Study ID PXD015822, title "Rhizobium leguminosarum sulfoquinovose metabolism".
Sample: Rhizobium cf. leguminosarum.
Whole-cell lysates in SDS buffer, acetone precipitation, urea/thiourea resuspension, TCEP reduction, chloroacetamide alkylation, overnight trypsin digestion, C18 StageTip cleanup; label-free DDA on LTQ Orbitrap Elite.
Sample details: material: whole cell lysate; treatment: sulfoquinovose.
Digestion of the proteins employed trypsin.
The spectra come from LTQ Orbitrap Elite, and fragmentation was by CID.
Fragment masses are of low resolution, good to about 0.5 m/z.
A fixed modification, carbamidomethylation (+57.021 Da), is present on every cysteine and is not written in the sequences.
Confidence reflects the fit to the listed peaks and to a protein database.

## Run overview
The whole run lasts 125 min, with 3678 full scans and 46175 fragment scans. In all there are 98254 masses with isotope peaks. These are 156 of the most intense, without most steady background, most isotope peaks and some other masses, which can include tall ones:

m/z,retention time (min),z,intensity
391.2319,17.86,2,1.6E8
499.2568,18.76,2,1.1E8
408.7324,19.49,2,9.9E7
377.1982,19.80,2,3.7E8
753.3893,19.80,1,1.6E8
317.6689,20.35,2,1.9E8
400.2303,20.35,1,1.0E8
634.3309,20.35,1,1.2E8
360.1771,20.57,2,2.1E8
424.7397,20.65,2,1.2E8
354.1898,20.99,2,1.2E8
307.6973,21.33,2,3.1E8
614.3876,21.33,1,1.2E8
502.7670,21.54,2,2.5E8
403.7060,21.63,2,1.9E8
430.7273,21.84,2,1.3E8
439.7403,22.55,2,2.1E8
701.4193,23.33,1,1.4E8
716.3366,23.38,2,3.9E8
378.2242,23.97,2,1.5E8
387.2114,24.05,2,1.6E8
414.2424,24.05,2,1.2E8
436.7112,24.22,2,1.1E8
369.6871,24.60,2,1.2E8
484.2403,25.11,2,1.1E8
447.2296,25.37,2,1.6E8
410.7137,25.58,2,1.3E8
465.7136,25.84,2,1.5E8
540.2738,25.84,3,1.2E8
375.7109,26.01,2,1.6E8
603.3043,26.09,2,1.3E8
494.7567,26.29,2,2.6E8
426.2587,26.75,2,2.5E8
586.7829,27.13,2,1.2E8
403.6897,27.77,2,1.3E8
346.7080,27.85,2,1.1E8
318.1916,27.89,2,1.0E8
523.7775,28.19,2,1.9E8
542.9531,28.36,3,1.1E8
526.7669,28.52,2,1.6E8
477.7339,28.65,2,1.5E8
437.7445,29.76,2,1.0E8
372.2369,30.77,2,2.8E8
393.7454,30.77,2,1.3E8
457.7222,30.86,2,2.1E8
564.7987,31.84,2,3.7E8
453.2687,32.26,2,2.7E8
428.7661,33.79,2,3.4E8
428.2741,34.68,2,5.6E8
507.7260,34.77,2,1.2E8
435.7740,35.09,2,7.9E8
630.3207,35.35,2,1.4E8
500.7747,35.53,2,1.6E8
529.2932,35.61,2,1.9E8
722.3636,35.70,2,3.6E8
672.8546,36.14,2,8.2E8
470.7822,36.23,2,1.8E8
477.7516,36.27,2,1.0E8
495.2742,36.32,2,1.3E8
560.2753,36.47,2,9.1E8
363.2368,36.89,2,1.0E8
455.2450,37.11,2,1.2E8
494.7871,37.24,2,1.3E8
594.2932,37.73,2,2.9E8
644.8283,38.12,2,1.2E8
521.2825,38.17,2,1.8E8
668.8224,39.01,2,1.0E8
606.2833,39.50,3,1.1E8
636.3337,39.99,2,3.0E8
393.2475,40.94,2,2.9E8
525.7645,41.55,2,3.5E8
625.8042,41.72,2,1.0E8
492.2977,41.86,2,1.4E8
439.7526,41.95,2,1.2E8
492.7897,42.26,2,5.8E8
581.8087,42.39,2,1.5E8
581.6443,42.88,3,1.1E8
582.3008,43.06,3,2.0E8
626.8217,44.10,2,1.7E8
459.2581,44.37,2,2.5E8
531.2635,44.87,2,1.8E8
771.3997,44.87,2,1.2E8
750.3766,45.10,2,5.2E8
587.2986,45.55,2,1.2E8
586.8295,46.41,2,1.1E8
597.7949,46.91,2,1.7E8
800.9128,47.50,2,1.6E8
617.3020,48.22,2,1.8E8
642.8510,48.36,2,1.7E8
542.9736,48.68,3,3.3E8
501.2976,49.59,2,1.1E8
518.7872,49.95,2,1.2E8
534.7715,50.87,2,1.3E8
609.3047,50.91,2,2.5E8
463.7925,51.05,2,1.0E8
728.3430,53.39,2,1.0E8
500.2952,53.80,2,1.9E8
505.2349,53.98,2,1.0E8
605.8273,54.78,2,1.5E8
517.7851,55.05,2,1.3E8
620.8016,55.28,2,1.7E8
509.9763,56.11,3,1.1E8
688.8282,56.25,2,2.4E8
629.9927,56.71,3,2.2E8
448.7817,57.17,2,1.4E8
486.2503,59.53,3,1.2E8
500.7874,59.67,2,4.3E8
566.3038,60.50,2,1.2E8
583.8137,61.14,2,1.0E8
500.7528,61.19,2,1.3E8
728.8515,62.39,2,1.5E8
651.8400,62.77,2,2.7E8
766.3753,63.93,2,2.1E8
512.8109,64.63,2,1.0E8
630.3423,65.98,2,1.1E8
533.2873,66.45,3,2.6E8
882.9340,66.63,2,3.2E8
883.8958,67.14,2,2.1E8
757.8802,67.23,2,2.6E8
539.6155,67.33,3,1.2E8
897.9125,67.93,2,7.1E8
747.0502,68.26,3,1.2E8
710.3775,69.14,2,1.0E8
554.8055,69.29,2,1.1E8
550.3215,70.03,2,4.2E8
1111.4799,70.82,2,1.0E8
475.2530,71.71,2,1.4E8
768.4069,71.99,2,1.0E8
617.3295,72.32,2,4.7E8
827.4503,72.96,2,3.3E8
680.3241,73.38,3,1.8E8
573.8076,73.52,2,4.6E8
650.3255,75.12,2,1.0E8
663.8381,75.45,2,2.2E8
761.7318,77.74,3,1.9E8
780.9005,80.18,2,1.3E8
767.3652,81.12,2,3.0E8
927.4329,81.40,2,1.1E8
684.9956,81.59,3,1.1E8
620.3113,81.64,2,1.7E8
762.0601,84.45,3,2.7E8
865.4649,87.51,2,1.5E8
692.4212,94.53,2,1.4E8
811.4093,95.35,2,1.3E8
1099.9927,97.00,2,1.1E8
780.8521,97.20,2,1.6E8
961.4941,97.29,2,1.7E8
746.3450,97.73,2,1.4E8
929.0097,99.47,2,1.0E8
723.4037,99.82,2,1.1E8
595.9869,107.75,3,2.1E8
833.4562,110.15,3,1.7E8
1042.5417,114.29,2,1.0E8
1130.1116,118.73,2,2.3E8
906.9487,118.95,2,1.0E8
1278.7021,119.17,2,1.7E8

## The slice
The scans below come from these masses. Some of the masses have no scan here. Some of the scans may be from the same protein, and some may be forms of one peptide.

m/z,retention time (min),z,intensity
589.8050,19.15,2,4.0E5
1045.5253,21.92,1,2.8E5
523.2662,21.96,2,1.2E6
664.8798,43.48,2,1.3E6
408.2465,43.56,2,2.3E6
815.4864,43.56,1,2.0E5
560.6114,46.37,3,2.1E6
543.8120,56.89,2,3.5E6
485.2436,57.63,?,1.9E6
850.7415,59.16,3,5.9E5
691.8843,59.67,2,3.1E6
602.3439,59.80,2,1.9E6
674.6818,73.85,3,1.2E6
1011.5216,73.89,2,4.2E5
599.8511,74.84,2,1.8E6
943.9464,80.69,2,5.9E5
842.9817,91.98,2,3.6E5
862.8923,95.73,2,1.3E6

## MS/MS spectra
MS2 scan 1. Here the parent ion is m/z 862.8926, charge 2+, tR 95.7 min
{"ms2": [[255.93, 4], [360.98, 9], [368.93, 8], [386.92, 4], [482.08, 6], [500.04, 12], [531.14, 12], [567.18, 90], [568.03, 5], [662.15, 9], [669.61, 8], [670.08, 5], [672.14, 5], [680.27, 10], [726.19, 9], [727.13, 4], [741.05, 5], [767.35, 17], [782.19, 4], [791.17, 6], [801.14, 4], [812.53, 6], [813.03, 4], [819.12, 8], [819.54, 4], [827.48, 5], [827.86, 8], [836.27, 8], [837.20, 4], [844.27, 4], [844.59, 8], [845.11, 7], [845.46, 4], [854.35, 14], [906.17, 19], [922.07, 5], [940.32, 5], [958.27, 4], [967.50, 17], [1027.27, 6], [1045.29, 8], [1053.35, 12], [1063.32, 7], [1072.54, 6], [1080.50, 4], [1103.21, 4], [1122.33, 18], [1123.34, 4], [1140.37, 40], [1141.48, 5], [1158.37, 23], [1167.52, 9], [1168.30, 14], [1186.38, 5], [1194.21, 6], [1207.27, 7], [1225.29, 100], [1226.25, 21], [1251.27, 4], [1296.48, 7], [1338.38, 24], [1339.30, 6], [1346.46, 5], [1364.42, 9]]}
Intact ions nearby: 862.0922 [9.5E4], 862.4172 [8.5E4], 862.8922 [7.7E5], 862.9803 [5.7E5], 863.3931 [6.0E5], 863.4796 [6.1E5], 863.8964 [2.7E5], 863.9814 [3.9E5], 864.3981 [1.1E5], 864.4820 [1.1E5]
Interpretation: DGTLIGDFDEMGIGER (near certain, 99%)
From: MBL fold metallo-hydrolase (A4A59_27725, A0A154IEE8, Rhizobium leguminosarum)
Fragment annotation:
| m/z | ion |
|---|---|
| 255.93 | b3-H2O |
| 360.98 | y3 |
| 368.93 | b4-H2O |
| 386.92 | b4 |
| 482.08 | b5-H2O |
| 500.04 | b5 |
| 531.14 | y5 |
| 662.15 | y6 |
| 669.61 | y12 2+ |
| 672.14 | b7 |
| 726.19 | y13 2+ |
| 791.17 | y7 |
| 801.14 | b8-H2O |
| 819.12 | b8 |
| 906.17 | y8 |
| 1045.29 | b10-H2O |
| 1053.35 | y9 |
| 1063.32 | b10 |
| 1168.30 | y10 |
| 1194.21 | b11 |
| 1207.27 | y11-H2O |
| 1225.29 | y11 |
| 1226.25 | y11 M+1 |
| 1251.27 | b12 |
| 1338.38 | y12 |
| 1339.30 | y12 M+1 |
| 1346.46 | b13-H2O |
| 1364.42 | b13 |

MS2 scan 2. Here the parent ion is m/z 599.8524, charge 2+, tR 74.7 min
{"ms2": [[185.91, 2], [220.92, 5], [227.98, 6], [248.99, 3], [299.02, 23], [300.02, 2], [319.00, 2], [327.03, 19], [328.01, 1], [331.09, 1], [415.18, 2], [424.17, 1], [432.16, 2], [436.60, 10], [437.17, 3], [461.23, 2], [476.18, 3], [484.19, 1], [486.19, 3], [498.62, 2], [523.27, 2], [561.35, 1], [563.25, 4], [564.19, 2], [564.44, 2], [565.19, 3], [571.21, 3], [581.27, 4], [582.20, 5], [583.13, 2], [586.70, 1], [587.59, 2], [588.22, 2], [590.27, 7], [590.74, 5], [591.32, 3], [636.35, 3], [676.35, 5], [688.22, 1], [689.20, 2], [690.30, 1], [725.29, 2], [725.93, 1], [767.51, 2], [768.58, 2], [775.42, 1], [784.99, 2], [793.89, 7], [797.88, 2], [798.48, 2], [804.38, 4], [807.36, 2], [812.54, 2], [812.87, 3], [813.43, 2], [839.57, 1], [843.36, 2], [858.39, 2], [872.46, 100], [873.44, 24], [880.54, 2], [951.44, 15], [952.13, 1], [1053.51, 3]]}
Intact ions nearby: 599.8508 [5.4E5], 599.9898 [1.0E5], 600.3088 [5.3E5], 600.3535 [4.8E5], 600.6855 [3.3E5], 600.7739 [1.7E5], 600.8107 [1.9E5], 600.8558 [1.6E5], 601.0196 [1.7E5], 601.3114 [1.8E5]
Interpretation: LGGVPVIMLSGR (near certain, 99%)
From: Purine nucleoside phosphorylase (HLI17_07625, A0A7Y2R2H0, Rhizobium laguerreae)
Fragment annotation:
| m/z | ion |
|---|---|
| 227.98 | b3 |
| 299.02 | a4 |
| 319.00 | y3 |
| 327.03 | b4 |
| 415.18 | y4-NH3 |
| 432.16 | y4 |
| 436.60 | y8 2+ |
| 563.25 | y5 |
| 636.35 | b7 |
| 676.35 | y6 |
| 767.51 | b8 |
| 872.46 | y8 |
| 873.44 | y8 M+1 |
| 880.54 | b9 |

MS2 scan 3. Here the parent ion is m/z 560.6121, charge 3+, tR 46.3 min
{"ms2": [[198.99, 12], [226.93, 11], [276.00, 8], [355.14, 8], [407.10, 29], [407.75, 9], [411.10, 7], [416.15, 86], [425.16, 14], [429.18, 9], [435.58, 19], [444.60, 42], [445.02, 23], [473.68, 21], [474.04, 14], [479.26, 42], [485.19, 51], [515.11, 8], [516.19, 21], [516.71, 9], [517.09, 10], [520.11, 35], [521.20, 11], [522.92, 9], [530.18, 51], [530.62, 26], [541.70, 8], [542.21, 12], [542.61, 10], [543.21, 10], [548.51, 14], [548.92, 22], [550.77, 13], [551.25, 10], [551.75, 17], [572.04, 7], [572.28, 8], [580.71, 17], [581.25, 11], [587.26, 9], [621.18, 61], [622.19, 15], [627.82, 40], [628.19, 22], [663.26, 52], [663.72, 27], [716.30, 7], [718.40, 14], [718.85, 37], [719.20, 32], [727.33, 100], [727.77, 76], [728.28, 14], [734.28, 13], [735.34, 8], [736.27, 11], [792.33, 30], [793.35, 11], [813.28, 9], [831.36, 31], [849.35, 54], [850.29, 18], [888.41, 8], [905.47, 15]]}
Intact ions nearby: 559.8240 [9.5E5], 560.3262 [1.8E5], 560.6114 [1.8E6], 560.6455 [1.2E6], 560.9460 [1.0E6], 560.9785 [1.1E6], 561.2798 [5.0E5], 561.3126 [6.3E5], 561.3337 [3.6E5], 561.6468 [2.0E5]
Interpretation: IDHEPSLGPLTDETR (very likely, 90%)
From: MBL fold metallo-hydrolase (A4A59_27725, A0A154IEE8, Rhizobium leguminosarum)
Fragment annotation:
| m/z | ion |
|---|---|
| 276.00 | y2 |
| 416.15 | y7 2+ |
| 425.16 | b8 2+ |
| 444.60 | y8 2+ |
| 473.68 | b9 2+ |
| 520.11 | y4 |
| 521.20 | y4 M+1 |
| 530.18 | b10 2+ |
| 580.71 | b11 2+ |
| 621.18 | y5 |
| 622.19 | y5 M+1 |
| 716.30 | y6-H2O |
| 734.28 | y6 |
| 735.34 | y6 M+1 |
| 792.33 | b7 |
| 793.35 | b7 M+1 |
| 831.36 | y7 |
| 849.35 | b8 |
| 850.29 | b8 M+1 |
| 888.41 | y8 |

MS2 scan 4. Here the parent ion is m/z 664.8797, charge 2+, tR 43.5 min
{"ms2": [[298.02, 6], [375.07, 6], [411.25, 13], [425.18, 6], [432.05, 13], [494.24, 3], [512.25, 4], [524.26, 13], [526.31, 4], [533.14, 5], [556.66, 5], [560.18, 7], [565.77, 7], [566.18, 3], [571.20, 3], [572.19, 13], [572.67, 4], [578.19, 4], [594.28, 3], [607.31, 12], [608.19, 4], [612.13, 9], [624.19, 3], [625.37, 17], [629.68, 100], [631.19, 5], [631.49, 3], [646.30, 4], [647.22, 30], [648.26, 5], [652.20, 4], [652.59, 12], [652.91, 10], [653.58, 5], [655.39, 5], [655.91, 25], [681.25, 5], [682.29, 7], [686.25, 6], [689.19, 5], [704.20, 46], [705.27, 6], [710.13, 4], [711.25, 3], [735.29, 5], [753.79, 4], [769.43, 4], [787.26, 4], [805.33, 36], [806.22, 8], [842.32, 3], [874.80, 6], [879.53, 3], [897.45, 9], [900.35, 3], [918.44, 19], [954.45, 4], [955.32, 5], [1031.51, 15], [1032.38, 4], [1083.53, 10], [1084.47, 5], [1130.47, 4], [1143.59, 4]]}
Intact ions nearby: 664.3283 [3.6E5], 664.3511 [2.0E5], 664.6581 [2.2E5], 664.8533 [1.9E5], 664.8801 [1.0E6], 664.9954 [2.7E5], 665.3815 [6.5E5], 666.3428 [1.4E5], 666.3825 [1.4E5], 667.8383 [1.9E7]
Interpretation: VVVILTGSQGEAR (near certain, 99%)
From: MBL fold metallo-hydrolase (A4A59_27725, A0A154IEE8, Rhizobium leguminosarum)
Fragment annotation:
| m/z | ion |
|---|---|
| 375.07 | y3 |
| 411.25 | b4 |
| 432.05 | y4 |
| 524.26 | b5 |
| 560.18 | y5 |
| 565.77 | y11 2+ |
| 607.31 | b6-H2O |
| 608.19 | b6-H2O M+1 |
| 625.37 | b6 |
| 647.22 | y6 |
| 648.26 | y6 M+1 |
| 655.91 | parent-H2O 2+ |
| 682.29 | b7 |
| 686.25 | y7-H2O |
| 704.20 | y7 |
| 705.27 | y7 M+1 |
| 769.43 | b8 |
| 787.26 | y8-H2O |
| 805.33 | y8 |
| 806.22 | y8 M+1 |
| 879.53 | b9-H2O |
| 897.45 | b9 |
| 900.35 | y9-H2O |
| 918.44 | y9 |
| 954.45 | b10 |
| 1031.51 | y10 |
| 1032.38 | y10 M+1 |
| 1083.53 | b11 |
| 1084.47 | b11 M+1 |
| 1130.47 | y11 |

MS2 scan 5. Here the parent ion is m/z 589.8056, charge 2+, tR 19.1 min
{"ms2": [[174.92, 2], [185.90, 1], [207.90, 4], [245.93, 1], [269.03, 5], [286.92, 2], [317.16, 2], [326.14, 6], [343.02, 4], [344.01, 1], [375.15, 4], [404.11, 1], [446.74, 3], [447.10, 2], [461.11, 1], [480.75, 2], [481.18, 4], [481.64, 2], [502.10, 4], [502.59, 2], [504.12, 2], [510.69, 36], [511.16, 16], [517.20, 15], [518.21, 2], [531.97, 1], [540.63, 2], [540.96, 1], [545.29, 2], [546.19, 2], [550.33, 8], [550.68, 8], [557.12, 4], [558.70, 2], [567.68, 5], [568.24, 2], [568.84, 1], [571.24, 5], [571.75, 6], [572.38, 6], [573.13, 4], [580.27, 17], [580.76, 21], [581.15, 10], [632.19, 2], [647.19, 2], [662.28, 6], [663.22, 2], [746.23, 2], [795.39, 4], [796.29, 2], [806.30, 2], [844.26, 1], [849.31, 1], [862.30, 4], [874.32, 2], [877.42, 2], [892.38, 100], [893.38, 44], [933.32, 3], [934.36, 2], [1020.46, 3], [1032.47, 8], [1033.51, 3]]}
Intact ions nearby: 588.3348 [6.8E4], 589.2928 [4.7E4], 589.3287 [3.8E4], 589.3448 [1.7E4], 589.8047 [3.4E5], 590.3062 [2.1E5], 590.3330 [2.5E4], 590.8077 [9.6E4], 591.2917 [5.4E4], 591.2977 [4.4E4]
Interpretation: GTKPYDAEAVK (near certain, 99%)
From: Cytochrome C556 (A4U53_12705, A0A179BYD3, Rhizobium leguminosarum)
Fragment annotation:
| m/z | ion |
|---|---|
| 269.03 | b3-H2O |
| 317.16 | y3 |
| 446.74 | y8 2+ |
| 510.69 | y9 2+ |
| 517.20 | y5 |
| 518.21 | y5 M+1 |
| 580.76 | parent-H2O 2+ |
| 662.28 | b6 |
| 663.22 | b6 M+1 |
| 795.39 | y7 |
| 796.29 | y7 M+1 |
| 862.30 | b8 |
| 874.32 | y8-H2O |
| 892.38 | y8 |
| 893.38 | y8 M+1 |
| 933.32 | b9 |
| 934.36 | b9 M+1 |
| 1020.46 | y9 |
| 1032.47 | b10 |
| 1033.51 | b10 M+1 |

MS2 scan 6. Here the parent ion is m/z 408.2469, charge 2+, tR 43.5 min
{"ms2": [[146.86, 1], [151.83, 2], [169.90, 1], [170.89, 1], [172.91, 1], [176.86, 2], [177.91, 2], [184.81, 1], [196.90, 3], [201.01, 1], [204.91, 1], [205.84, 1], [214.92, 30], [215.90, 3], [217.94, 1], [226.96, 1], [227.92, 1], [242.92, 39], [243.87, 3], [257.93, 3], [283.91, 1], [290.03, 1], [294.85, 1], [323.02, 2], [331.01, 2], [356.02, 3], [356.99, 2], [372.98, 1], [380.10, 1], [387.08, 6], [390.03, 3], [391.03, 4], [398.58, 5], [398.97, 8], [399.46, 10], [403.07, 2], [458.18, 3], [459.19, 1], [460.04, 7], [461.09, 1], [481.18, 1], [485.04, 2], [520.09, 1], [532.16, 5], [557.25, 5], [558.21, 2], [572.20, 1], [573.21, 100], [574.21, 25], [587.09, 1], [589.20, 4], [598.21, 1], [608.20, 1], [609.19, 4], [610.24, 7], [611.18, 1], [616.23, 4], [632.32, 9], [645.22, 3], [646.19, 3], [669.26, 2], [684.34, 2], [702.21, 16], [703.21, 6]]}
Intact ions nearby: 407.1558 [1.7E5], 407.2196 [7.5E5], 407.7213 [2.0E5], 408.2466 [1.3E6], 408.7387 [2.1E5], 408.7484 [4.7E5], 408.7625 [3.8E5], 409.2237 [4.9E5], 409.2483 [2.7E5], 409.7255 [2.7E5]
Interpretation: LEIELAK (very likely, 95%)
From: Purine nucleoside phosphorylase (HLI17_07625, A0A7Y2R2H0, Rhizobium laguerreae)
Fragment annotation:
| m/z | ion |
|---|---|
| 214.92 | a2 |
| 242.92 | b2 |
| 356.02 | b3 |
| 460.04 | y4 |
| 461.09 | y4 M+1 |
| 485.04 | b4 |
| 573.21 | y5 |
| 574.21 | y5 M+1 |
| 702.21 | y6 |
| 703.21 | y6 M+1 |

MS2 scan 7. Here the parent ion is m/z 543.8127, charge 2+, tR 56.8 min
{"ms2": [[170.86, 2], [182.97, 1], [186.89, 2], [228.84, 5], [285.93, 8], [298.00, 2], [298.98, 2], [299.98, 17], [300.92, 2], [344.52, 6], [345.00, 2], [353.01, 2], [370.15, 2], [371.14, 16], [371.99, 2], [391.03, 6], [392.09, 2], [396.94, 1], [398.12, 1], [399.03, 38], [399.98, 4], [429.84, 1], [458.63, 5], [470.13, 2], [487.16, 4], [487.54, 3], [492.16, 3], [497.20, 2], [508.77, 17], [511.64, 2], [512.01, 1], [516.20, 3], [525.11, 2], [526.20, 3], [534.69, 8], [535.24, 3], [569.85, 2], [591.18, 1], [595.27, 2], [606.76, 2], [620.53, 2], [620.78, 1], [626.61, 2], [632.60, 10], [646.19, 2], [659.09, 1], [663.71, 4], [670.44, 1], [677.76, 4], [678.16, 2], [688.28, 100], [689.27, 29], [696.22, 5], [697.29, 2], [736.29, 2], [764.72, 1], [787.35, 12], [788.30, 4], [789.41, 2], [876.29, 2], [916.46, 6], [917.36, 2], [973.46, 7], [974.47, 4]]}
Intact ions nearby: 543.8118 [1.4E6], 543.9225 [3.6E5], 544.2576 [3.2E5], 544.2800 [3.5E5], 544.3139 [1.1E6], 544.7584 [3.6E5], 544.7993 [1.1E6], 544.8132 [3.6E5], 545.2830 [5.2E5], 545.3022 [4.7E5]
Interpretation: IGEVPVTPFK (near certain, 99%)
From: MBL fold metallo-hydrolase (A4A59_27725, A0A154IEE8, Rhizobium leguminosarum)
Fragment annotation:
| m/z | ion |
|---|---|
| 170.86 | b2 |
| 299.98 | b3 |
| 371.14 | a4 |
| 391.03 | y3 |
| 392.09 | y3 M+1 |
| 399.03 | b4 |
| 399.98 | b4 M+1 |
| 458.63 | y8 2+ |
| 487.16 | y9 2+ |
| 492.16 | y4 |
| 534.69 | parent-H2O 2+ |
| 595.27 | b6 |
| 688.28 | y6 |
| 689.27 | y6 M+1 |
| 696.22 | b7 |
| 697.29 | b7 M+1 |
| 787.35 | y7 |
| 788.30 | y7 M+1 |
| 916.46 | y8 |
| 917.36 | y8 M+1 |
| 973.46 | y9 |
| 974.47 | y9 M+1 |

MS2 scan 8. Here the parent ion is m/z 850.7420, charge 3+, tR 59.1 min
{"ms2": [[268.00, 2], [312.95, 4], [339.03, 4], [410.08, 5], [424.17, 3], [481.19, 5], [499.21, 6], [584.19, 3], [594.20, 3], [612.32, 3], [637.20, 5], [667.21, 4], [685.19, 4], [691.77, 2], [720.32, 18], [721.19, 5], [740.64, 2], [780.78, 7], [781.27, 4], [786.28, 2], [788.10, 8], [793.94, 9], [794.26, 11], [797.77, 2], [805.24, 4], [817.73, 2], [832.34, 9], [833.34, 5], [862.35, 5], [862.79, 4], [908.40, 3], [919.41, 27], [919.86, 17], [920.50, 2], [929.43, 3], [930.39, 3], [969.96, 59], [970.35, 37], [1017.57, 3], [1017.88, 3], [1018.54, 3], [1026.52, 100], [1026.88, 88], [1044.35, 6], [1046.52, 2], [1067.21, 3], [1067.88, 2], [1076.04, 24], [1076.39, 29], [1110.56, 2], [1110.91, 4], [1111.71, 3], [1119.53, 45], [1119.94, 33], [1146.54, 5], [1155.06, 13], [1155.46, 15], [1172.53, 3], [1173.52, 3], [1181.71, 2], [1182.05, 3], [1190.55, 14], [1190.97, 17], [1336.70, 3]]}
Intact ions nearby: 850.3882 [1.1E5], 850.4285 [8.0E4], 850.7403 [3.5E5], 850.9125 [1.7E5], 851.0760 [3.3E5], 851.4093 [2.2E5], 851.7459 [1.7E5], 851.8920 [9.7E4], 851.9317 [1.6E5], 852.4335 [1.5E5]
Interpretation: VAAASVITNYGAGMTGNELSHEETK (very likely, 90%)
From: Purine nucleoside phosphorylase (HLI17_07625, A0A7Y2R2H0, Rhizobium laguerreae)
Fragment annotation:
| m/z | ion |
|---|---|
| 481.19 | b6-H2O |
| 499.21 | b6 |
| 612.32 | b7 |
| 794.26 | y23 3+ |
| 862.35 | y16 2+ |
| 919.41 | y17 2+ |
| 969.96 | y18 2+ |
| 1026.52 | y19 2+ |
| 1076.39 | y20 2+ |
| 1119.53 | y21 2+ |
| 1155.46 | y22 2+ |
| 1190.97 | y23 2+ |

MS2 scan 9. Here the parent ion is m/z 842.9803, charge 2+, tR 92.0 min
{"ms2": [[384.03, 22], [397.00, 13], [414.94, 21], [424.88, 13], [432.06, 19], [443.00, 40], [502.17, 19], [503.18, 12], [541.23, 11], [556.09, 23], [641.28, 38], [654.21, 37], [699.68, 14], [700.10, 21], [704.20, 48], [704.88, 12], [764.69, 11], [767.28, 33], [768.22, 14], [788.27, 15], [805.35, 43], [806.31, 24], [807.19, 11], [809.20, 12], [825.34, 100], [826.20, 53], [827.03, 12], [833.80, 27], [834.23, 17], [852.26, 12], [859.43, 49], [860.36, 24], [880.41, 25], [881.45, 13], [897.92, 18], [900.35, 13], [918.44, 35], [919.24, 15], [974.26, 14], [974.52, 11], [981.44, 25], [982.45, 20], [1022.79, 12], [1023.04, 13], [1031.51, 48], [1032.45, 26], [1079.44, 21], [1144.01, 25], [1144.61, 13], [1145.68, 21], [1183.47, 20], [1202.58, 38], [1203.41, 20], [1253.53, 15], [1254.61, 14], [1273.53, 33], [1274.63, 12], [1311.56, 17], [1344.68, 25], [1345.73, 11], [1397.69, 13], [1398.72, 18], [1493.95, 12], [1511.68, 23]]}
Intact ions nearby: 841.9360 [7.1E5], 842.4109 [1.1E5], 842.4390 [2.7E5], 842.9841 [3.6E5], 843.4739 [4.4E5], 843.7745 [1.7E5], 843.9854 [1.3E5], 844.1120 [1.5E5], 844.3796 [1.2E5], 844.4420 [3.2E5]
Interpretation: ALGVEALILTNSAGSLR (near certain, 99%)
From: Purine nucleoside phosphorylase (HLI17_07625, A0A7Y2R2H0, Rhizobium laguerreae)
Fragment annotation:
| m/z | ion |
|---|---|
| 432.06 | y4 |
| 503.18 | y5 |
| 541.23 | b6 |
| 654.21 | b7 |
| 704.20 | y7 |
| 767.28 | b8 |
| 768.22 | b8 M+1 |
| 788.27 | y8-NH3 |
| 805.35 | y8 |
| 806.31 | y8 M+1 |
| 833.80 | parent-H2O 2+ |
| 880.41 | b9 |
| 881.45 | b9 M+1 |
| 900.35 | y9-H2O |
| 918.44 | y9 |
| 919.24 | y9 M+1 |
| 981.44 | b10 |
| 982.45 | b10 M+1 |
| 1031.51 | y10 |
| 1032.45 | y10 M+1 |
| 1144.61 | y11 |
| 1253.53 | b13 |
| 1254.61 | b13 M+1 |
| 1344.68 | y13 |
| 1345.73 | y13 M+1 |
| 1397.69 | b15 |

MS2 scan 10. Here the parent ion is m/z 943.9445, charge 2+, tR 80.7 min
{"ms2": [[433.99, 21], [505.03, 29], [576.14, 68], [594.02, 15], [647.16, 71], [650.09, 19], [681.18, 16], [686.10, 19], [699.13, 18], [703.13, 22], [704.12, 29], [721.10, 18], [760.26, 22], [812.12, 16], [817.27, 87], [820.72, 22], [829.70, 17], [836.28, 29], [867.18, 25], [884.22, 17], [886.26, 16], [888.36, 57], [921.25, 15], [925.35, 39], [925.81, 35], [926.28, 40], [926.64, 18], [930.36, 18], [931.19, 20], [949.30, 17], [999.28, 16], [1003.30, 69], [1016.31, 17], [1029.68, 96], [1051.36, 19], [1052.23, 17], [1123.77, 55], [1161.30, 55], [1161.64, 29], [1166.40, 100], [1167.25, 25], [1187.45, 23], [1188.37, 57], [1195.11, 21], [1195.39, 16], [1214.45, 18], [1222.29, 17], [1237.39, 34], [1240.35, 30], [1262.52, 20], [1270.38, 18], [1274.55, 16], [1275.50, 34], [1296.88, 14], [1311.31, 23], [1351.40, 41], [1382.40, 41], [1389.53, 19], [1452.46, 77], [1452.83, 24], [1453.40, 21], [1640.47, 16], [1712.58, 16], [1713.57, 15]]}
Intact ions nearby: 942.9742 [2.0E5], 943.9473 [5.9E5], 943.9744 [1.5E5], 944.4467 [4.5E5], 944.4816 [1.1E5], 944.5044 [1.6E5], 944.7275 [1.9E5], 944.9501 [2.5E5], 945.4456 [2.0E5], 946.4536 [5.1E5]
Interpretation: FVGMTNAYDAGLAAAMQR (near certain, 99%)
From: Purine nucleoside phosphorylase (HLI17_07625, A0A7Y2R2H0, Rhizobium laguerreae)
Fragment annotation:
| m/z | ion |
|---|---|
| 433.99 | y3 |
| 505.03 | y4 |
| 576.14 | y5 |
| 647.16 | y6 |
| 650.09 | b6 |
| 703.13 | b7-H2O |
| 704.12 | b7-NH3 |
| 721.10 | b7 |
| 760.26 | y7 |
| 817.27 | y8 |
| 820.72 | y16 2+ |
| 867.18 | b8-NH3 |
| 884.22 | b8 |
| 888.36 | y9 |
| 999.28 | b9 |
| 1003.30 | y10 |
| 1166.40 | y11 |
| 1167.25 | y11 M+1 |
| 1222.29 | b12-H2O |
| 1237.39 | y12 |
| 1240.35 | b12 |
| 1311.31 | b13 |
| 1351.40 | y13 |
| 1382.40 | b14 |
| 1452.46 | y14 |
| 1640.47 | y16 |
| 1712.58 | b17 |
| 1713.57 | b17 M+1 |

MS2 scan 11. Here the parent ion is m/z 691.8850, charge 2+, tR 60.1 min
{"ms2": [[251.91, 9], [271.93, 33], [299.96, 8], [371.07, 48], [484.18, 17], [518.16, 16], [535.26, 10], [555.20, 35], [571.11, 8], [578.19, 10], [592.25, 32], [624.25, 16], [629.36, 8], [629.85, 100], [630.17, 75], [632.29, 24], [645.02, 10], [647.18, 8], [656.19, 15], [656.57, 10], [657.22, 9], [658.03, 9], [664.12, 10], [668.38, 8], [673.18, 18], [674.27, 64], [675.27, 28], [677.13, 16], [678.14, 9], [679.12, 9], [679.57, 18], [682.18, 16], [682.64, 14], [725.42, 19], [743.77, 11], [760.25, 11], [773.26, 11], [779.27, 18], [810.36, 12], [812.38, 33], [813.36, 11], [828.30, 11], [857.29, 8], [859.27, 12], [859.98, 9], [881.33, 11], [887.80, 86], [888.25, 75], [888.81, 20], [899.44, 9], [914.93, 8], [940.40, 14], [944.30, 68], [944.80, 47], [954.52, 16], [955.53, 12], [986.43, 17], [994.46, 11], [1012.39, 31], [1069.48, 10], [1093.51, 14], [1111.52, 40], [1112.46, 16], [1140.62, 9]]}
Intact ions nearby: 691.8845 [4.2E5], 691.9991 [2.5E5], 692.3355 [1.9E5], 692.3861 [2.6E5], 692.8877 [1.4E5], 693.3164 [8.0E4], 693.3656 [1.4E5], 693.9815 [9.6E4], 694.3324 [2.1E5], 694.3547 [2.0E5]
Interpretation: ELAEQSGIALVPR (toss-up, 50%); or ELAEQSGIAIVPR (toss-up, 50%)
From: MBL fold metallo-hydrolase (A4A59_27725, A0A154IEE8, Rhizobium leguminosarum)
Fragment annotation, taking the likeliest candidate:
| m/z | ion |
|---|---|
| 271.93 | y2 |
| 371.07 | y3 |
| 484.18 | y4 |
| 535.26 | y10 2+ |
| 555.20 | y5 |
| 571.11 | b5 |
| 668.38 | y6 |
| 682.64 | parent-H2O 2+ |
| 725.42 | y7 |
| 810.36 | b8-H2O |
| 812.38 | y8 |
| 813.36 | y8 M+1 |
| 828.30 | b8 |
| 881.33 | b9-H2O |
| 899.44 | b9 |
| 940.40 | y9 |
| 994.46 | b10-H2O |
| 1012.39 | b10 |
| 1069.48 | y10 |
| 1093.51 | b11-H2O |
| 1111.52 | b11 |
| 1112.46 | b11 M+1 |
| 1140.62 | y11 |

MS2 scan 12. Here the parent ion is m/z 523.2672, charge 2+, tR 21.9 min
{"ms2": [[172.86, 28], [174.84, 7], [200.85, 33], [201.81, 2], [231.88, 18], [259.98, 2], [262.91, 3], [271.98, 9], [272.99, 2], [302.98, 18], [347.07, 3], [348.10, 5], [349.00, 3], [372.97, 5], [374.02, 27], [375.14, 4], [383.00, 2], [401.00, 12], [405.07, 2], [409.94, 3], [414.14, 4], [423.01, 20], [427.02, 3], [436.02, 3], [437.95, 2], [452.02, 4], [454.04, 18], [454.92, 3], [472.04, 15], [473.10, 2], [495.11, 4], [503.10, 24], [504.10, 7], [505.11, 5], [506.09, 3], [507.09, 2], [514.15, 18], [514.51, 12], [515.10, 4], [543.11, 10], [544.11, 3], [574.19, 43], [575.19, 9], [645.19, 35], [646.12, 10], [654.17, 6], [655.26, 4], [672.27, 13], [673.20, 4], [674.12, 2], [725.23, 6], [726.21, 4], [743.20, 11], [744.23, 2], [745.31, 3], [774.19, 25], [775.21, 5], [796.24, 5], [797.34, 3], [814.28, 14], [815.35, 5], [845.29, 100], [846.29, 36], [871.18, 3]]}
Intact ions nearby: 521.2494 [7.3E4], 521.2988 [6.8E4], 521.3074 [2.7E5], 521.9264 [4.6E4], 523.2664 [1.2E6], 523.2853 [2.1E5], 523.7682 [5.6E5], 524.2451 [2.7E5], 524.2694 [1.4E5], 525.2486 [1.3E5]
Interpretation: TVAEAAEAAGR (near certain, 99%)
From: MBL fold metallo-hydrolase (A4A59_27725, A0A154IEE8, Rhizobium leguminosarum)
Fragment annotation:
| m/z | ion |
|---|---|
| 172.86 | a2 |
| 200.85 | b2 |
| 231.88 | y2 |
| 271.98 | b3 |
| 302.98 | y3 |
| 372.97 | a4 |
| 374.02 | y4 |
| 375.14 | y4 M+1 |
| 383.00 | b4-H2O |
| 401.00 | b4 |
| 423.01 | y9 2+ |
| 454.04 | b5-H2O |
| 454.92 | b5-H2O M+1 |
| 472.04 | b5 |
| 473.10 | b5 M+1 |
| 503.10 | y5 |
| 504.10 | y5 M+1 |
| 514.15 | parent-H2O 2+ |
| 543.11 | b6 |
| 544.11 | b6 M+1 |
| 574.19 | y6 |
| 575.19 | y6 M+1 |
| 645.19 | y7 |
| 646.12 | y7 M+1 |
| 654.17 | b7-H2O |
| 672.27 | b7 |
| 673.20 | b7 M+1 |
| 725.23 | b8-H2O |
| 743.20 | b8 |
| 744.23 | b8 M+1 |
| 774.19 | y8 |
| 775.21 | y8 M+1 |
| 796.24 | b9-H2O |
| 797.34 | b9-H2O M+1 |
| 814.28 | b9 |
| 815.35 | b9 M+1 |
| 845.29 | y9 |
| 846.29 | y9 M+1 |
| 871.18 | b10 |

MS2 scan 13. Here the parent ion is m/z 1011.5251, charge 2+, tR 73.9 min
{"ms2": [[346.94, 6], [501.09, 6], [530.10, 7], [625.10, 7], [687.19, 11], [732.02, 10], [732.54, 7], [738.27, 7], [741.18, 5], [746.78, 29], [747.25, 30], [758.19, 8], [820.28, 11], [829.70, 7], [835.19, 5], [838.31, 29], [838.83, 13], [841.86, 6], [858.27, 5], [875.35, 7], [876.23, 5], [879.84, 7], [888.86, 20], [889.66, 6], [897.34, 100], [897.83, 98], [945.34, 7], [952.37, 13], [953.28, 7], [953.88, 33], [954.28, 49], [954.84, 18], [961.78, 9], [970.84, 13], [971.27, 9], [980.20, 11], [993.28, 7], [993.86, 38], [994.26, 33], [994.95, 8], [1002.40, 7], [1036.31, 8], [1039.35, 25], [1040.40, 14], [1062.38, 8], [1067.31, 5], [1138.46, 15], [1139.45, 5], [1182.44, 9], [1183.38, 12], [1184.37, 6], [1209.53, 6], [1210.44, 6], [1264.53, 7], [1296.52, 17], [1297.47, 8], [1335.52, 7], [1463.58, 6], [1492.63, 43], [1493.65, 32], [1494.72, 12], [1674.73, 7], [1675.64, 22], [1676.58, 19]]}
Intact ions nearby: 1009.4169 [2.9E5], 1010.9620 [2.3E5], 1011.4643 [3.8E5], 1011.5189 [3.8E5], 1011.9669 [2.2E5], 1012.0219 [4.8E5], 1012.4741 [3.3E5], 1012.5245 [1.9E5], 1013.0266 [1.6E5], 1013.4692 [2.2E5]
Interpretation: DLPGFPVSAVSGHAGEVVAGR (near certain, 99%)
From: Purine nucleoside phosphorylase (HLI17_07625, A0A7Y2R2H0, Rhizobium laguerreae)
Fragment annotation:
| m/z | ion |
|---|---|
| 501.09 | y5 |
| 530.10 | b5 |
| 687.19 | y7 |
| 741.18 | y8-NH3 |
| 747.25 | y16 2+ |
| 758.19 | y8 |
| 820.28 | y17 2+ |
| 897.34 | y19 2+ |
| 952.37 | y10 |
| 953.28 | y10 M+1 |
| 954.28 | y20 2+ |
| 1002.40 | parent-H2O 2+ |
| 1039.35 | y11 |
| 1040.40 | y11 M+1 |
| 1138.46 | y12 |
| 1139.45 | y12 M+1 |
| 1209.53 | y13 |
| 1210.44 | y13 M+1 |
| 1264.53 | b13 |
| 1296.52 | y14 |
| 1297.47 | y14 M+1 |
| 1335.52 | b14 |
| 1492.63 | y16 |
| 1493.65 | y16 M+1 |

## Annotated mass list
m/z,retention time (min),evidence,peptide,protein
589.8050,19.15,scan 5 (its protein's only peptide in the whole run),GTKPYDAEAVK,Cytochrome C556 (A0A179BYD3) (rests on one peptide)
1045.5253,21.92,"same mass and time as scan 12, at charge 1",TVAEAAEAAGR,MBL fold metallo-hydrolase (A0A154IEE8)
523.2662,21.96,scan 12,TVAEAAEAAGR,MBL fold metallo-hydrolase (A0A154IEE8)
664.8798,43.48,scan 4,VVVILTGSQGEAR,MBL fold metallo-hydrolase (A0A154IEE8)
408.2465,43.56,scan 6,LEIELAK,Purine nucleoside phosphorylase (A0A7Y2R2H0)
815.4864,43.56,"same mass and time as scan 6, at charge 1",LEIELAK,Purine nucleoside phosphorylase (A0A7Y2R2H0)
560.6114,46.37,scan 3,IDHEPSLGPLTDETR,MBL fold metallo-hydrolase (A0A154IEE8)
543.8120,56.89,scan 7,IGEVPVTPFK,MBL fold metallo-hydrolase (A0A154IEE8)
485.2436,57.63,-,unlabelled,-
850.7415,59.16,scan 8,VAAASVITNYGAGMTGNELSHEETK,Purine nucleoside phosphorylase (A0A7Y2R2H0)
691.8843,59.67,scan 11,ELAEQSGIALVPR (I or L uncertain),MBL fold metallo-hydrolase (A0A154IEE8)
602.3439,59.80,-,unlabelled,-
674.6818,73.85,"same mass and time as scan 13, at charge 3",DLPGFPVSAVSGHAGEVVAGR,Purine nucleoside phosphorylase (A0A7Y2R2H0)
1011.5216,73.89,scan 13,DLPGFPVSAVSGHAGEVVAGR,Purine nucleoside phosphorylase (A0A7Y2R2H0)
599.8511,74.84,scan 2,LGGVPVIMLSGR,Purine nucleoside phosphorylase (A0A7Y2R2H0)
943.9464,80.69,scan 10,FVGMTNAYDAGLAAAMQR,Purine nucleoside phosphorylase (A0A7Y2R2H0)
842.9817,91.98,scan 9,ALGVEALILTNSAGSLR,Purine nucleoside phosphorylase (A0A7Y2R2H0)
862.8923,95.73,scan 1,DGTLIGDFDEMGIGER,MBL fold metallo-hydrolase (A0A154IEE8)

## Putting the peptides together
- Scans 1, 3, 4, 7, 11 and 12: 6 peptides of MBL fold metallo-hydrolase (A4A59_27725, A0A154IEE8, Rhizobium leguminosarum). These scans cover residues 117-126, 170-184, 244-254, 296-308, 404-416 and 444-459 of its 556 residues.
- Scans 2, 6, 8, 9, 10 and 13: 6 peptides of Purine nucleoside phosphorylase (HLI17_07625, A0A7Y2R2H0, Rhizobium laguerreae). These scans cover residues 44-76, 97-113, 145-162, 167-173 and 219-243 of its 266 residues.